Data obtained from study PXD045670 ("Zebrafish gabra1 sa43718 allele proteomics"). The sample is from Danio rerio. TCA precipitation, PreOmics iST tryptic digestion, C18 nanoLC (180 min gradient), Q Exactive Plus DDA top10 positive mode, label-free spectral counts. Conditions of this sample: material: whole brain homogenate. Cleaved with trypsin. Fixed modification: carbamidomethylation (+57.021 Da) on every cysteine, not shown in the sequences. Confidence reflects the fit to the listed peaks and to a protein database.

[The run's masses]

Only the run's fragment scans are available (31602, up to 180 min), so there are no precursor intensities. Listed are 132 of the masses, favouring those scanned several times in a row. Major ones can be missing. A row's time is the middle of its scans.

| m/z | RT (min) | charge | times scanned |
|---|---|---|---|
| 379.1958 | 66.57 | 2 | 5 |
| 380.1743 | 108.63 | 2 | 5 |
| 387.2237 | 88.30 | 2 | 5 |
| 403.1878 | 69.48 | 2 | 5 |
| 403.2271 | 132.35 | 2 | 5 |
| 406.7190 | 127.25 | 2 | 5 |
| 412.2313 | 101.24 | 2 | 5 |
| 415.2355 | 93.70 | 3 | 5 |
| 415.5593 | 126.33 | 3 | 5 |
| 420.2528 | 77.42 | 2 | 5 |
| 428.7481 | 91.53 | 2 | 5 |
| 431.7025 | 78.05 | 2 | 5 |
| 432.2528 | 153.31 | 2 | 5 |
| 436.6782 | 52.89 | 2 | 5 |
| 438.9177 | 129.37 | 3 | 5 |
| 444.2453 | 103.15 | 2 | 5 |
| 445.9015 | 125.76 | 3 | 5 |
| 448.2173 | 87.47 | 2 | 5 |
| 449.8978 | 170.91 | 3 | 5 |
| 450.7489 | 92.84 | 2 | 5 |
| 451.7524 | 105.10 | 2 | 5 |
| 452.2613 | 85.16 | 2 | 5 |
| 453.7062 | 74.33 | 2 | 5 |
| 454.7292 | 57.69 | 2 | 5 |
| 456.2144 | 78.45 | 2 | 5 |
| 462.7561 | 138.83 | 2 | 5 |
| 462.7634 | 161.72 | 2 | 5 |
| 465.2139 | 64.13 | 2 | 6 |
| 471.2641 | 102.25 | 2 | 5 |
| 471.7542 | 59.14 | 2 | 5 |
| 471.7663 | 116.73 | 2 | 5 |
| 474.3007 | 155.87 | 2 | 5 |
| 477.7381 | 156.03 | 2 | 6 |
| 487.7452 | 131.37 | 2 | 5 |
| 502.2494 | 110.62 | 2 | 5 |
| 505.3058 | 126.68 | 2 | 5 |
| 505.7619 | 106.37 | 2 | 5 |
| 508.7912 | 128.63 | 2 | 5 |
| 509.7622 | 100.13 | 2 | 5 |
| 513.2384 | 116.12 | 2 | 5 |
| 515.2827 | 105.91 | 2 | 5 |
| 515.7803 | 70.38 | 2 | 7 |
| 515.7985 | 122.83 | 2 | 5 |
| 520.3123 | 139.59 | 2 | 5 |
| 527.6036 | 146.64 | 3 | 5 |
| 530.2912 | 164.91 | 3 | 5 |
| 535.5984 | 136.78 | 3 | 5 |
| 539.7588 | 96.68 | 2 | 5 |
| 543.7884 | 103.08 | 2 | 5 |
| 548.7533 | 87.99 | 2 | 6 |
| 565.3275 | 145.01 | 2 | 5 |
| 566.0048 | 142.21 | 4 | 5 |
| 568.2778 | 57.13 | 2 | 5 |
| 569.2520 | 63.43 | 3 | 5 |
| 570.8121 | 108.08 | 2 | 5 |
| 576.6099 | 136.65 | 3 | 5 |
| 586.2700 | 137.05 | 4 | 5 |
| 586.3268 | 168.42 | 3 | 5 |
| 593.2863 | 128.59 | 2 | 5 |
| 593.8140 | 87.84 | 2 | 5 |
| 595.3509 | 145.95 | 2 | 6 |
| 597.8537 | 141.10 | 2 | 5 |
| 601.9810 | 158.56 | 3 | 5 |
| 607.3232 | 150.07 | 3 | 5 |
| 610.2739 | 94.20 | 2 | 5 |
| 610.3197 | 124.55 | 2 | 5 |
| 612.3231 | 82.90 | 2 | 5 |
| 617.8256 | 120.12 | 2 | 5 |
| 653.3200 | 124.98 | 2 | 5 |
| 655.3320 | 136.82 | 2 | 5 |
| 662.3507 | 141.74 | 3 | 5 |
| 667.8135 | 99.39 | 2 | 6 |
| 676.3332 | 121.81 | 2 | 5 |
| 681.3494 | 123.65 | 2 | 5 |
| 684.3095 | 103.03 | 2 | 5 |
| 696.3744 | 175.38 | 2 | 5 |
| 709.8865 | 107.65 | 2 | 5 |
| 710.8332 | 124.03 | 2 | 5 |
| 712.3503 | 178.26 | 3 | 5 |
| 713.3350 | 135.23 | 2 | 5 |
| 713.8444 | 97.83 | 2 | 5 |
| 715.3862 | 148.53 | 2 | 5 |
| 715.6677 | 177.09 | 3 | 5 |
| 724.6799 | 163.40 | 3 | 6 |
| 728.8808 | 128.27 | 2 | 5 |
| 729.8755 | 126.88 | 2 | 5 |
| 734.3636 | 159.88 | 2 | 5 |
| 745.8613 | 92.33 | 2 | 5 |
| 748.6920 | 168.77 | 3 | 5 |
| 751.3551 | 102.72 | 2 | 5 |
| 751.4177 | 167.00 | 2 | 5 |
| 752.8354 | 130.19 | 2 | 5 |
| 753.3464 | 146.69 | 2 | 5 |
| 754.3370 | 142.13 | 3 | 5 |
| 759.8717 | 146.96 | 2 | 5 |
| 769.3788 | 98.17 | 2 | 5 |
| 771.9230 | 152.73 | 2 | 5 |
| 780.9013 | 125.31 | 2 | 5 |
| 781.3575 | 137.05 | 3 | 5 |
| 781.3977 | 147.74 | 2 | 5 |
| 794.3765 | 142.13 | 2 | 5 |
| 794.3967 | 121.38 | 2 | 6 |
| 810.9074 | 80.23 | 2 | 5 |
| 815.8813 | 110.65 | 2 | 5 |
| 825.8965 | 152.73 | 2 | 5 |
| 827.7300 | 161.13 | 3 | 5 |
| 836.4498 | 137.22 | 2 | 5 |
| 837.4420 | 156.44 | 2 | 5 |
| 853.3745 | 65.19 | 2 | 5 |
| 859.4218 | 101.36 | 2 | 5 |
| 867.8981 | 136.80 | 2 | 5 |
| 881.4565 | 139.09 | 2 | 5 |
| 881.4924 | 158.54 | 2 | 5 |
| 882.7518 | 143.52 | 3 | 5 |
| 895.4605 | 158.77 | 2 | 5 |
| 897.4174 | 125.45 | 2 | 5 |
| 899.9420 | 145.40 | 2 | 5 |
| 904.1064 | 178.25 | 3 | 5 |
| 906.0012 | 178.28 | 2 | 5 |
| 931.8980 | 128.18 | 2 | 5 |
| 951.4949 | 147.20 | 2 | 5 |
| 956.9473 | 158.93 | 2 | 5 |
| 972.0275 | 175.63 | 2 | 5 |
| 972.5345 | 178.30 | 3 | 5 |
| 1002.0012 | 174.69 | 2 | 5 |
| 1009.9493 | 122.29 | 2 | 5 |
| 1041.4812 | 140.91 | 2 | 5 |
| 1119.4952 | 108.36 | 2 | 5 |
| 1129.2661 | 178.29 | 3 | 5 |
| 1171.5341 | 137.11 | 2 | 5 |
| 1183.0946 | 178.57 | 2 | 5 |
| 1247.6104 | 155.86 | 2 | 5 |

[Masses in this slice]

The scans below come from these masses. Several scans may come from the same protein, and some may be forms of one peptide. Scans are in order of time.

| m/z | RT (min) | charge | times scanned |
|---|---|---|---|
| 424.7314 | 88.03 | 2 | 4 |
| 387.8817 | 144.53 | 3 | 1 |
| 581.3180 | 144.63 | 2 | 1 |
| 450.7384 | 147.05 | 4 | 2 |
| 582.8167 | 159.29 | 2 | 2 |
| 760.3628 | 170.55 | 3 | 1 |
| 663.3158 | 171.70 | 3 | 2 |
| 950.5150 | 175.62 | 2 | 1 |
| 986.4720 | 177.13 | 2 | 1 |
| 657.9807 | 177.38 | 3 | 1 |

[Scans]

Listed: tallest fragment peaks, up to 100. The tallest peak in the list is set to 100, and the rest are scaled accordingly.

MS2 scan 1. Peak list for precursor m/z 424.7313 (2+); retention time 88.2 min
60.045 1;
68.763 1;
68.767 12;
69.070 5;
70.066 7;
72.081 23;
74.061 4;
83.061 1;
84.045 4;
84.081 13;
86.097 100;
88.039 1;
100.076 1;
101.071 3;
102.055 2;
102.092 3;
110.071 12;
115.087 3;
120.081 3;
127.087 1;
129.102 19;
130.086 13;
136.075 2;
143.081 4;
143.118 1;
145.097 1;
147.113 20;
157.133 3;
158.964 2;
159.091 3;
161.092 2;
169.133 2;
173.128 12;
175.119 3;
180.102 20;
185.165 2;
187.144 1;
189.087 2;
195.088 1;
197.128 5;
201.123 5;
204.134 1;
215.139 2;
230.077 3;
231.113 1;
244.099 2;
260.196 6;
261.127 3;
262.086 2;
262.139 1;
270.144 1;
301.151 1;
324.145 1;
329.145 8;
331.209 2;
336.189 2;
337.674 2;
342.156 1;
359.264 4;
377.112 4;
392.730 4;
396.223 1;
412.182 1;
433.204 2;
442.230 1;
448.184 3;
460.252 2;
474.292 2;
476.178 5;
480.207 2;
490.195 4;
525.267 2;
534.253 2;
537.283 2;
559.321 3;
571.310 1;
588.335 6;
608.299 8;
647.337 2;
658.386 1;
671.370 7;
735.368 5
Proposed sequence: IM[Oxidation]NDVIK (firm, 99%)
Labelled peaks: {"72.081": "immonium V", "84.081": "immonium K-NH3", "86.097": "immonium L/I", "88.039": "immonium D", "129.102": "y1-H2O", "130.086": "y1-NH3", "147.113": "y1", "197.128": "b2-CH4SO", "230.077": "int. ND", "260.196": "y2", "261.127": "b2", "262.086": "int. M[Oxidation]N", "329.145": "int. NDV", "359.264": "y3", "377.112": "int. M[Oxidation]ND", "392.730": "prec-CH4SO++", "442.230": "int. NDVI", "474.292": "y4", "476.178": "int. M[Oxidation]NDV", "490.195": "b4", "525.267": "b5-CH4SO", "571.310": "y5-NH3", "588.335": "y5", "671.370": "y6-CH4SO", "735.368": "y6"}

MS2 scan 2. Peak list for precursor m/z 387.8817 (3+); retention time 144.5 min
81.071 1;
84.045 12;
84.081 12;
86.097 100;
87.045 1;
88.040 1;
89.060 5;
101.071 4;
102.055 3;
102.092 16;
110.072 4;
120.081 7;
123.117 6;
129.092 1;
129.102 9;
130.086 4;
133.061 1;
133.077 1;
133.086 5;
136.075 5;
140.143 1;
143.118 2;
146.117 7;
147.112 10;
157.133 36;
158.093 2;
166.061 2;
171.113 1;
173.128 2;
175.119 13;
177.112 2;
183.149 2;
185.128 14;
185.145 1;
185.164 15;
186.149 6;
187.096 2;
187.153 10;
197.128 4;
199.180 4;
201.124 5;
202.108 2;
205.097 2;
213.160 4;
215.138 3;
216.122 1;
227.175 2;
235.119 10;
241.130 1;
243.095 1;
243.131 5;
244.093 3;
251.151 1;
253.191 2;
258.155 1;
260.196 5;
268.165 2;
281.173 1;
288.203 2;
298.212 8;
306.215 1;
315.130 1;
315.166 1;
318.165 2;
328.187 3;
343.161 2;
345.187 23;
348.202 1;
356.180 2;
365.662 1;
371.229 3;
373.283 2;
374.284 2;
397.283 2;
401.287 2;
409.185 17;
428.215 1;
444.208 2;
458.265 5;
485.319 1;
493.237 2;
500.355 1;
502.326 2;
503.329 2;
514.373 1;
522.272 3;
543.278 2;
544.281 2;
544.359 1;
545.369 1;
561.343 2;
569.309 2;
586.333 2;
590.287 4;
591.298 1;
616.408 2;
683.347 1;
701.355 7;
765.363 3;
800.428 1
Proposed sequence: ALIVDQLSM[Oxidation]R (firm, 99%)
Labelled peaks: {"84.045": "immonium Q-NH3", "86.097": "immonium L/I", "88.040": "immonium D", "101.071": "immonium Q", "157.133": "a2", "158.093": "y1-NH3", "175.119": "y1", "185.128": "b2", "205.097": "y3++", "258.155": "y2-CH4SO", "298.212": "b3", "328.187": "int. IVD", "343.161": "int. VDQ", "345.187": "y3-CH4SO", "397.283": "b4", "409.185": "y3", "444.208": "int. DQLS", "522.272": "y4", "586.333": "y5-CH4SO", "701.355": "y6-CH4SO", "765.363": "y6", "800.428": "y7-CH4SO"}

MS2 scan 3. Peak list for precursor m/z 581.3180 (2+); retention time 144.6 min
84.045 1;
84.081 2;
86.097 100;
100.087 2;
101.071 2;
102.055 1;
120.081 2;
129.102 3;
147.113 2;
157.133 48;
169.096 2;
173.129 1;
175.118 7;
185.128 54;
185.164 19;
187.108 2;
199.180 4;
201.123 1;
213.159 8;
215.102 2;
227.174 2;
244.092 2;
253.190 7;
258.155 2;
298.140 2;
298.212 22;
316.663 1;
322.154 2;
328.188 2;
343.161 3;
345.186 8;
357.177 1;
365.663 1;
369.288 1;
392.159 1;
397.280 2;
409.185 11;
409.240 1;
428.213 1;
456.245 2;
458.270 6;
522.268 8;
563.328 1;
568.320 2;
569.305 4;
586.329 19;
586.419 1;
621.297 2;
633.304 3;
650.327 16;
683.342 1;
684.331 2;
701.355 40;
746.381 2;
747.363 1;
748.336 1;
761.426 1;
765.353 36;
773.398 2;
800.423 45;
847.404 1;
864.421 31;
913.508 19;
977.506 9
Same neutral mass as scan 2, at another charge and at about the same time. The peaks in common include scan 2's b2, b3, b4, y1, y3, y4 and y6.
Proposed sequence: ALIVDQLSM[Oxidation]R (firm, 99%)
Labelled peaks: {"84.045": "immonium Q-NH3", "86.097": "immonium L/I", "101.071": "immonium Q", "157.133": "a2", "173.129": "int. LS-CO", "175.118": "y1", "185.128": "b2", "185.164": "int. IV-CO", "187.108": "int. VD-CO", "199.180": "int. LI-CO", "201.123": "int. LS", "213.159": "int. IV", "215.102": "int. VD", "227.174": "int. LI", "244.092": "int. DQ", "258.155": "y2-CH4SO", "298.212": "b3", "316.663": "y5-H2O++", "322.154": "y2", "328.188": "int. IVD", "343.161": "int. VDQ", "345.186": "y3-CH4SO", "357.177": "int. DQL", "369.288": "a4", "392.159": "y3-NH3", "397.280": "b4", "409.185": "y3", "456.245": "int. IVDQ", "458.270": "y4-CH4SO", "522.268": "y4", "586.329": "y5-CH4SO", "633.304": "y5-NH3", "650.327": "y5", "701.355": "y6-CH4SO", "765.353": "y6", "800.423": "y7-CH4SO", "864.421": "y7", "913.508": "y8-CH4SO", "977.506": "y8"}

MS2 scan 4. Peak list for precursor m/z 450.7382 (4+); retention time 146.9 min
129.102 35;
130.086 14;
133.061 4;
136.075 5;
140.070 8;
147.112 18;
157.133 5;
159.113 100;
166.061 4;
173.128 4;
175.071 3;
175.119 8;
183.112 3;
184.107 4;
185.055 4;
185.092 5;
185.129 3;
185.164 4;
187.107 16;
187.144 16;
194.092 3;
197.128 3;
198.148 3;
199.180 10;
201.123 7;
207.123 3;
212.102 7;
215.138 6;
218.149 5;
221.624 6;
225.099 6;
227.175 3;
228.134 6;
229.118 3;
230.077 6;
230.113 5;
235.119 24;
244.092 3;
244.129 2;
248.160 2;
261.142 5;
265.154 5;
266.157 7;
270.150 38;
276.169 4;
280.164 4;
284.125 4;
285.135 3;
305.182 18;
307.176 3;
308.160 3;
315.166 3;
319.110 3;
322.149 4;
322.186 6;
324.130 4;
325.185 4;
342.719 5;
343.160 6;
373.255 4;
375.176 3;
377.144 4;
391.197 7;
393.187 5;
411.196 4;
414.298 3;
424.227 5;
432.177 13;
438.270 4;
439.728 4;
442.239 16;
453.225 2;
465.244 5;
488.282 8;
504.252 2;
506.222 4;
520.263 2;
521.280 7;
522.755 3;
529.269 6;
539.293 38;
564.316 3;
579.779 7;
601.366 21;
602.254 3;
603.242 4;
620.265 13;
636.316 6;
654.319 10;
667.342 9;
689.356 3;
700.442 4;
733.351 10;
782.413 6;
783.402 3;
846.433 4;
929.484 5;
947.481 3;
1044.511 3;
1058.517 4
Proposed sequence: SVQTLINDFKDPHSAK (firm, 99%)
Labelled peaks: {"129.102": "y1-H2O", "130.086": "y1-NH3", "147.112": "y1", "159.113": "a2", "187.107": "b2", "187.144": "int. TL-CO", "197.128": "int. TL-H2O", "199.180": "int. LI-CO", "201.123": "y2-NH3", "207.123": "int. PH-CO", "212.102": "int. QT-H2O", "215.138": "int. TL", "218.149": "y2", "221.624": "y4++", "225.099": "int. HS", "227.175": "int. LI", "228.134": "int. VQ", "230.077": "int. ND", "230.113": "int. QT", "235.119": "int. PH", "244.129": "int. KD", "261.142": "y5-H2O++", "270.150": "y5++", "276.169": "int. FK", "305.182": "y3", "315.166": "b3", "322.149": "int. PHS", "343.160": "int. IND", "377.144": "int. NDF", "391.197": "int. DFK", "393.187": "int. PHSA", "424.227": "y4-H2O", "442.239": "y4", "465.244": "y8++", "506.222": "int. DFKD", "521.280": "y5-H2O", "522.755": "y9++", "539.293": "y5", "579.779": "y10++", "636.316": "y11++", "654.319": "y6", "782.413": "y7", "929.484": "y8", "1044.511": "y9"}

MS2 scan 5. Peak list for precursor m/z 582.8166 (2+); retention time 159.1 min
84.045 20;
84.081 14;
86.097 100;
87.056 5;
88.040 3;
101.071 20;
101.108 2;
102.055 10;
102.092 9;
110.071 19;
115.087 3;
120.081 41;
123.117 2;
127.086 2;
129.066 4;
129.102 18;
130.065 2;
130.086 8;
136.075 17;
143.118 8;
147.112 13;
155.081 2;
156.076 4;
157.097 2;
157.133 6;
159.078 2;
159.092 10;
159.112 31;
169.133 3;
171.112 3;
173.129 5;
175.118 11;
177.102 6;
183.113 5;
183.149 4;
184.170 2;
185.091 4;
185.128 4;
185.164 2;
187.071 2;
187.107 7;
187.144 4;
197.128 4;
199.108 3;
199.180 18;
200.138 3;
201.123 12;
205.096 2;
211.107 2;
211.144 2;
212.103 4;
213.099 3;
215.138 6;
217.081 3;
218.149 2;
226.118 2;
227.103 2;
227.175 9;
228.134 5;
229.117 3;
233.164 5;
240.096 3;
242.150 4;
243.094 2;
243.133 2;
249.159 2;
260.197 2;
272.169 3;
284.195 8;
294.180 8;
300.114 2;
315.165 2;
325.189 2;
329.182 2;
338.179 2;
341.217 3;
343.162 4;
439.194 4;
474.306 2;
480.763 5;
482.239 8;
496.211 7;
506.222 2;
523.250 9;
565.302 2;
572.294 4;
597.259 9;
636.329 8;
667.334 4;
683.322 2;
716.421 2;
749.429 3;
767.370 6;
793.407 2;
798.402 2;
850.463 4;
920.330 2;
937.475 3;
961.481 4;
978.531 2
Against scan 4, the neutral mass is about 635.31 Da lighter. The peaks in common include that scan's b2, b3 and y1. Shifted by that mass: that scan's y8 to 294.180 (y2 here).
Proposed sequence: SVQTLINDFK (firm, 99%)
Labelled peaks: {"84.045": "immonium Q-NH3", "84.081": "immonium K-NH3", "86.097": "immonium L/I", "87.056": "immonium N", "88.040": "immonium D", "101.071": "immonium Q", "101.108": "immonium K", "120.081": "immonium F", "129.102": "y1-H2O", "130.086": "y1-NH3", "147.112": "y1", "159.112": "a2", "187.107": "b2", "294.180": "y2", "315.165": "b3", "329.182": "int. VQT", "341.217": "int. LIN", "343.162": "int. IND", "480.763": "y8-H2O++", "506.222": "y4-NH3", "523.250": "y4", "636.329": "y5", "850.463": "y7", "978.531": "y8"}

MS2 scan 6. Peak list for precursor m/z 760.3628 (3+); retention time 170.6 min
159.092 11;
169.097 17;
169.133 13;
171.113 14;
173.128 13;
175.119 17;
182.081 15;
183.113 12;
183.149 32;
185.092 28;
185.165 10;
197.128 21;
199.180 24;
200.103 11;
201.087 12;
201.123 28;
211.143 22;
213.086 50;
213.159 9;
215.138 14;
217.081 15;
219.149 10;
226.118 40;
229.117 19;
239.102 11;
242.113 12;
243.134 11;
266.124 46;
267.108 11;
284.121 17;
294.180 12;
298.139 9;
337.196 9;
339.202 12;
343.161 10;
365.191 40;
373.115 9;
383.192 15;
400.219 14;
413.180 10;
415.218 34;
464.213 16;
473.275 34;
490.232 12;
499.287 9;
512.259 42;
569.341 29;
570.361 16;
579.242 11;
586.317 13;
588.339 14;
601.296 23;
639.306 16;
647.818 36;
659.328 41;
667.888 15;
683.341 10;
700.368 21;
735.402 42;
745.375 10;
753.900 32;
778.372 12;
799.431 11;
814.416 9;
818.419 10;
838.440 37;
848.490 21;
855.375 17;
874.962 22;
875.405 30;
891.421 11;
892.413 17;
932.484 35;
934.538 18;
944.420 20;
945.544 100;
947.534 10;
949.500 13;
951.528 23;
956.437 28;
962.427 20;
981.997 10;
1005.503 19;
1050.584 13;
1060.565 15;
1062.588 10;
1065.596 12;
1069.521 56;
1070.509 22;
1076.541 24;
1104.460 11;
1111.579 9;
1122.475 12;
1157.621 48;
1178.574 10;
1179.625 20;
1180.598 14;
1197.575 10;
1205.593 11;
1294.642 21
Proposed sequence: GAHVFFTDSCPDPLFNEVVK (firm, 99%)
Labelled peaks: {"173.128": "y3++", "266.124": "b3", "337.196": "a4", "343.161": "int. NEV", "365.191": "b4", "373.115": "int. CPD", "473.275": "y8++", "490.232": "int. FNEV", "512.259": "b5", "588.339": "y5", "601.296": "int. PLFNE", "659.328": "b6", "700.368": "int. PLFNEV", "735.402": "y6", "848.490": "y7", "875.405": "b8", "944.420": "b9-H2O", "945.544": "y8", "962.427": "b9", "1060.565": "y9", "1104.460": "b10-H2O", "1122.475": "b10", "1157.621": "y10"}

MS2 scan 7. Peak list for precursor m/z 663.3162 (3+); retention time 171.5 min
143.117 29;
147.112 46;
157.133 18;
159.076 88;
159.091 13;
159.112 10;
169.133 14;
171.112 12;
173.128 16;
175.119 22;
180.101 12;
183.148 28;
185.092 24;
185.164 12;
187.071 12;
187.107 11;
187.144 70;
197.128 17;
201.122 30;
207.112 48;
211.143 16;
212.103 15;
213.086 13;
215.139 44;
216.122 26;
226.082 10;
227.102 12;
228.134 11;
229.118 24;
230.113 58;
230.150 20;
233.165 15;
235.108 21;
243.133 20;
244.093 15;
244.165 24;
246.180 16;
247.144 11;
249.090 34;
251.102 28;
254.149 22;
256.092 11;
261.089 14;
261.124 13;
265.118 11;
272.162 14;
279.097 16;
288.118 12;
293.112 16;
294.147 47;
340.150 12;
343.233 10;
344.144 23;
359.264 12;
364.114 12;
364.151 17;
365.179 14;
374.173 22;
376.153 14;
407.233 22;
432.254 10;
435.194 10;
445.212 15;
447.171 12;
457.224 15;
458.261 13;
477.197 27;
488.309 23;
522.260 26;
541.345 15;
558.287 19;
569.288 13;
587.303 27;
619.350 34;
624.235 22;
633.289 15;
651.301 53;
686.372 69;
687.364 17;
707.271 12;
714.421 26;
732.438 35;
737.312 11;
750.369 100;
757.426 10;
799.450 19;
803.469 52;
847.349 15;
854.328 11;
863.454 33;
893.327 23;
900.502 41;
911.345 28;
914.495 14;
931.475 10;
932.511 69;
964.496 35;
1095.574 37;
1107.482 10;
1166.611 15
Proposed sequence: MTDIM[Dioxidation]TEGITIVEDIM[Oxidation]K (tentative, 60%); else M[Dioxidation]TDIMTEGITIVEDIM[Oxidation]K (speculative, 25%)
Localization is not certain.
Labelled peaks (top candidate): {"147.112": "y1", "230.150": "y2-CH4SO", "254.149": "int. GIT-H2O", "272.162": "int. GIT", "288.118": "int. TEG", "294.147": "y2", "343.233": "y3-CH4SO", "344.144": "int. VED", "376.153": "int. DIM[Oxidation]", "407.233": "y3", "458.261": "y4-CH4SO", "522.260": "y4", "587.303": "y5-CH4SO", "624.235": "b5", "633.289": "y5-H2O", "651.301": "y5", "686.372": "y6-CH4SO", "707.271": "b6-H2O", "750.369": "y6", "799.450": "y7-CH4SO", "854.328": "b7", "863.454": "y7", "900.502": "y8-CH4SO", "911.345": "b8", "964.496": "y8"}

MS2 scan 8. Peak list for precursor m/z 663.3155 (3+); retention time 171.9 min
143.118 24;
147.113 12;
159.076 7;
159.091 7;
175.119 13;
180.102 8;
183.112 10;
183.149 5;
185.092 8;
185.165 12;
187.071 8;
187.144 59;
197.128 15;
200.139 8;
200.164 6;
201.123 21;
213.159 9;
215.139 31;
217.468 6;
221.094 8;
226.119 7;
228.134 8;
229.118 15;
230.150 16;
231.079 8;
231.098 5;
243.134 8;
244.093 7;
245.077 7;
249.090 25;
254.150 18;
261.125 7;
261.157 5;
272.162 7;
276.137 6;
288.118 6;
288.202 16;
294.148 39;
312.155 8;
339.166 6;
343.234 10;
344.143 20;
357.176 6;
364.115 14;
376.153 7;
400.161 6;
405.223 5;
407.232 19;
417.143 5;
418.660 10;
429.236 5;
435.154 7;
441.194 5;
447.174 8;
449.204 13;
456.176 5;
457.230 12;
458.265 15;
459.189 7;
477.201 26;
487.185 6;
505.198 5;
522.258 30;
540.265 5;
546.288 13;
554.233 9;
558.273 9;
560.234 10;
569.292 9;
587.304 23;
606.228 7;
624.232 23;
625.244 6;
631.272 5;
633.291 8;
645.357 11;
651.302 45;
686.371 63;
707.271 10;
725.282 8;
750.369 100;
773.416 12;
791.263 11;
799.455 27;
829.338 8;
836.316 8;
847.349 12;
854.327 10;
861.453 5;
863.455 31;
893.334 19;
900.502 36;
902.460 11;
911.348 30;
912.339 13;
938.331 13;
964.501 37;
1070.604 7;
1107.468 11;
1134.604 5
Proposed sequence: M[Dioxidation]TDIMTEGITIVEDIM[Oxidation]K (tentative, 60%); else MTDIM[Dioxidation]TEGITIVEDIM[Oxidation]K (speculative, 25%)
Localization is not certain.
Labelled peaks (top candidate): {"147.113": "y1", "230.150": "y2-CH4SO", "254.150": "int. GIT-H2O", "272.162": "int. GIT", "276.137": "y2-H2O", "288.118": "int. TEG", "294.148": "y2", "343.234": "y3-CH4SO", "344.143": "int. VED", "376.153": "int. DIM[Oxidation]", "407.232": "y3", "457.230": "int. IVED", "505.198": "int. EDIM[Oxidation]", "522.258": "y4", "587.304": "y5-CH4SO", "606.228": "b5-H2O", "624.232": "b5", "633.291": "y5-H2O", "651.302": "y5", "686.371": "y6-CH4SO", "707.271": "b6-H2O", "725.282": "b6", "750.369": "y6", "799.455": "y7-CH4SO", "836.316": "b7-H2O", "854.327": "b7", "863.455": "y7", "893.334": "b8-H2O", "900.502": "y8-CH4SO", "911.348": "b8", "964.501": "y8", "1070.604": "y10-CH4SO", "1107.468": "b10-H2O", "1134.604": "y10"}

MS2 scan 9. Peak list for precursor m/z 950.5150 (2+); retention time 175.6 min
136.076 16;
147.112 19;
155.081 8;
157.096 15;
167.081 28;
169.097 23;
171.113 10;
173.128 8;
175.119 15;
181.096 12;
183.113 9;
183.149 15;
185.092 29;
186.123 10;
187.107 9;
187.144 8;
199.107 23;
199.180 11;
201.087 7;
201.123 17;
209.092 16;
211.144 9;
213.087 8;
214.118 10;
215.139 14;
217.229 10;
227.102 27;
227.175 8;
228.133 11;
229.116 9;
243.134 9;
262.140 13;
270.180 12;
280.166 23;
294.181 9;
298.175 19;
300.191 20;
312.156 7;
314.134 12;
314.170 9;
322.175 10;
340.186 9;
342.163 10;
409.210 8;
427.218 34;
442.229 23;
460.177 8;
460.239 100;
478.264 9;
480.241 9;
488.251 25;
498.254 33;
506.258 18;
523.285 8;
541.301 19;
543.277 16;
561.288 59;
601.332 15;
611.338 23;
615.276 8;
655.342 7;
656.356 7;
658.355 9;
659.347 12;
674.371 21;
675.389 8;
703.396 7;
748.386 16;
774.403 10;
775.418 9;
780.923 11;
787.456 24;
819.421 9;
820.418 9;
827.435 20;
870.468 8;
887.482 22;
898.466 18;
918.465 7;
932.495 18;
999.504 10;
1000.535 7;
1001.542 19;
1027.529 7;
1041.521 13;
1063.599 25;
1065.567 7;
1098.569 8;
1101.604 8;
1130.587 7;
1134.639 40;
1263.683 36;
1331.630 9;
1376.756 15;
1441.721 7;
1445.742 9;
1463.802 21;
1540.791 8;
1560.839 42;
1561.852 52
Proposed sequence: EPLPSLEAIYLITPTDK (good, 90%)
Labelled peaks: {"136.076": "immonium Y", "147.112": "y1", "199.107": "a2", "209.092": "b2-H2O", "227.102": "b2", "262.140": "y2", "280.166": "int. LPS-H2O", "298.175": "int. LPS", "314.134": "int. PTD", "314.170": "int. LEA", "322.175": "b3-H2O", "340.186": "b3", "427.218": "int. PSLE", "442.229": "y4-H2O", "460.239": "y4", "498.254": "int. PSLEA", "506.258": "b5-H2O", "543.277": "y5-H2O", "561.288": "y5", "611.338": "int. PSLEAI", "656.356": "y6-H2O", "674.371": "y6", "748.386": "b7-H2O", "780.923": "y14++", "787.456": "y7", "819.421": "b8-H2O", "820.418": "b8-H2O isotope", "932.495": "b9-H2O", "1063.599": "y9", "1134.639": "y10", "1263.683": "y11", "1376.756": "y12", "1463.802": "y13", "1560.839": "y14", "1561.852": "y14 isotope"}

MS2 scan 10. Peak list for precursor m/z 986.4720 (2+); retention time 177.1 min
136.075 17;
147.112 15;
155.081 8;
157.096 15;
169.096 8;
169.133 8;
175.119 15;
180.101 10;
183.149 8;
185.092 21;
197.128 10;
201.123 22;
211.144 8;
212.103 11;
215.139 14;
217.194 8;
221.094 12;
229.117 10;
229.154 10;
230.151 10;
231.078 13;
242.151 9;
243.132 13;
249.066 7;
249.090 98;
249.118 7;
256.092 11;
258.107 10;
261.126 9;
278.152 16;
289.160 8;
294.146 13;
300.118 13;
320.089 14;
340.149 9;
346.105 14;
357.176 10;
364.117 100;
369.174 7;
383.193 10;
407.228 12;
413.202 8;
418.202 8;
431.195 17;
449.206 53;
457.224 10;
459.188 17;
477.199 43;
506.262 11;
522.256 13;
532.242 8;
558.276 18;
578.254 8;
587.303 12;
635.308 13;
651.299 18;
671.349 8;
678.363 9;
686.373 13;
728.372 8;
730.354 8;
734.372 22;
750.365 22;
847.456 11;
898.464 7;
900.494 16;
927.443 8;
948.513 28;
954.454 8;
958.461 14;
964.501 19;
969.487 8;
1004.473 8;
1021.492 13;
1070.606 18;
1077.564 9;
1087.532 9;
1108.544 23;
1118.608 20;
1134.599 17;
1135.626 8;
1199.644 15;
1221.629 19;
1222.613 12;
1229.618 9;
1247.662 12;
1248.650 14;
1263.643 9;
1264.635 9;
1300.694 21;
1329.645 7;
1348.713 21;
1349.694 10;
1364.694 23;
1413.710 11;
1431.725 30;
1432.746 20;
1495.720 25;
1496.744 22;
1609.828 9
Proposed sequence: M[Oxidation]TDIMTEGITIVEDIM[Oxidation]K (firm, 99%)
Labelled peaks: {"147.112": "y1", "185.092": "b2-CH4SO", "221.094": "a2", "230.151": "y2-CH4SO", "231.078": "b2-H2O", "249.090": "b2", "294.146": "y2", "300.118": "b3-CH4SO", "346.105": "b3-H2O", "364.117": "b3", "407.228": "y3", "413.202": "b4-CH4SO", "449.206": "a4", "457.224": "int. IVED", "459.188": "b4-H2O", "477.199": "b4", "522.256": "y4", "587.303": "y5-CH4SO", "651.299": "y5", "750.365": "y6", "900.494": "y8-CH4SO", "964.501": "y8", "1070.606": "y10-CH4SO", "1134.599": "y10", "1199.644": "y11-CH4SO", "1263.643": "y11", "1300.694": "y12-CH4SO", "1364.694": "y12", "1431.725": "y13-CH4SO", "1495.720": "y13"}

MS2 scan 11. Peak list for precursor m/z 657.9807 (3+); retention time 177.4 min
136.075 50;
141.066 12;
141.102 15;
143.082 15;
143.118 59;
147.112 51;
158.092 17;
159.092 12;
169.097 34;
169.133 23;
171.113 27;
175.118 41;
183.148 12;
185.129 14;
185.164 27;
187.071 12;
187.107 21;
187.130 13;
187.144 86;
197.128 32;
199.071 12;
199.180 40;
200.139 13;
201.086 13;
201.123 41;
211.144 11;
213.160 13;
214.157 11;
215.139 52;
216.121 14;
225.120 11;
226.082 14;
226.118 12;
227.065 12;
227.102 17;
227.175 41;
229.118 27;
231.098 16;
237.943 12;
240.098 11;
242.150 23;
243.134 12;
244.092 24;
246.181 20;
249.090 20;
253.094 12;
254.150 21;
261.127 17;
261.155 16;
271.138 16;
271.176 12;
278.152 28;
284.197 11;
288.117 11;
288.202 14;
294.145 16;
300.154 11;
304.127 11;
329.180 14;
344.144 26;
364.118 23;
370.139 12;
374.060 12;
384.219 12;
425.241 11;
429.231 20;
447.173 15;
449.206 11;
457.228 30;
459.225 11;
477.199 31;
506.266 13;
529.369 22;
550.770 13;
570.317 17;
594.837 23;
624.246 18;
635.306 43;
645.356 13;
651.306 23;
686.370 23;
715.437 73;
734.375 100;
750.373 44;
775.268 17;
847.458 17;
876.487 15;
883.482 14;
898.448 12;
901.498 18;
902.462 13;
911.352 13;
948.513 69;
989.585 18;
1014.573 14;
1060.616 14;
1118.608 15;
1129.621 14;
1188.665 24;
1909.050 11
The same neutral mass as scan 10, at another charge and at about the same time. A modification may sit on another residue here, which would move the fragments between the two sites. The peaks in common include that scan's b2, b3, b4 and y1.
Proposed sequence: M[Oxidation]TDIM[Oxidation]TEGITIVEDIMK (firm, 99%)
Labelled peaks: {"147.112": "y1", "249.090": "b2", "261.127": "y2-NH3", "278.152": "y2", "288.117": "int. TEG", "300.154": "int. EGI", "344.144": "int. VED", "364.118": "b3", "449.206": "a4", "457.228": "int. IVED", "477.199": "b4", "506.266": "y4", "624.246": "b5", "635.306": "y5", "734.375": "y6", "847.458": "y7", "911.352": "b8", "948.513": "y8", "1118.608": "y10"}
Probably mixed in: AAQIELLHALAGIAAENNLGEGILVK [z=4] - b2 143.082, y2 246.181, b3 271.138, y5 529.369, y7 715.437, b8 876.487, b10 1060.616, b12 1188.665

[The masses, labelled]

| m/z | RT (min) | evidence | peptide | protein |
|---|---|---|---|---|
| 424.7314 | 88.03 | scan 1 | IM[Oxidation]NDVIK | stxbp1a |
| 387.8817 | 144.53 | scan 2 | ALIVDQLSM[Oxidation]R | stxbp1a |
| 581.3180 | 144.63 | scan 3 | ALIVDQLSM[Oxidation]R | stxbp1a |
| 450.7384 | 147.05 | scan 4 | SVQTLINDFKDPHSAK | stxbp1a |
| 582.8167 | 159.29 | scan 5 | SVQTLINDFK | stxbp1a |
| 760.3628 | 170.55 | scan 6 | GAHVFFTDSCPDPLFNEVVK | stxbp1a |
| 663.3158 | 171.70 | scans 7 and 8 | M[Dioxidation]TDIMTEGITIVEDIM[Oxidation]K (site uncertain) | stxbp1a |
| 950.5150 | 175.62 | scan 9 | EPLPSLEAIYLITPTDK | stxbp1a |
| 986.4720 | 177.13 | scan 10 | M[Oxidation]TDIMTEGITIVEDIM[Oxidation]K | stxbp1a |
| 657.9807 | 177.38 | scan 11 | M[Oxidation]TDIM[Oxidation]TEGITIVEDIMK | stxbp1a |

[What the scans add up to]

- Scans 1, 2, 3, 4, 5, 6, 7, 8, 9, 10 and 11: 7 peptides of Syntaxin-binding protein 1 (stxbp1a, A0A0R4IQM9). These scans cover residues 14-20, 30-39, 47-63, 66-98 and 101-120 of its 603 residues.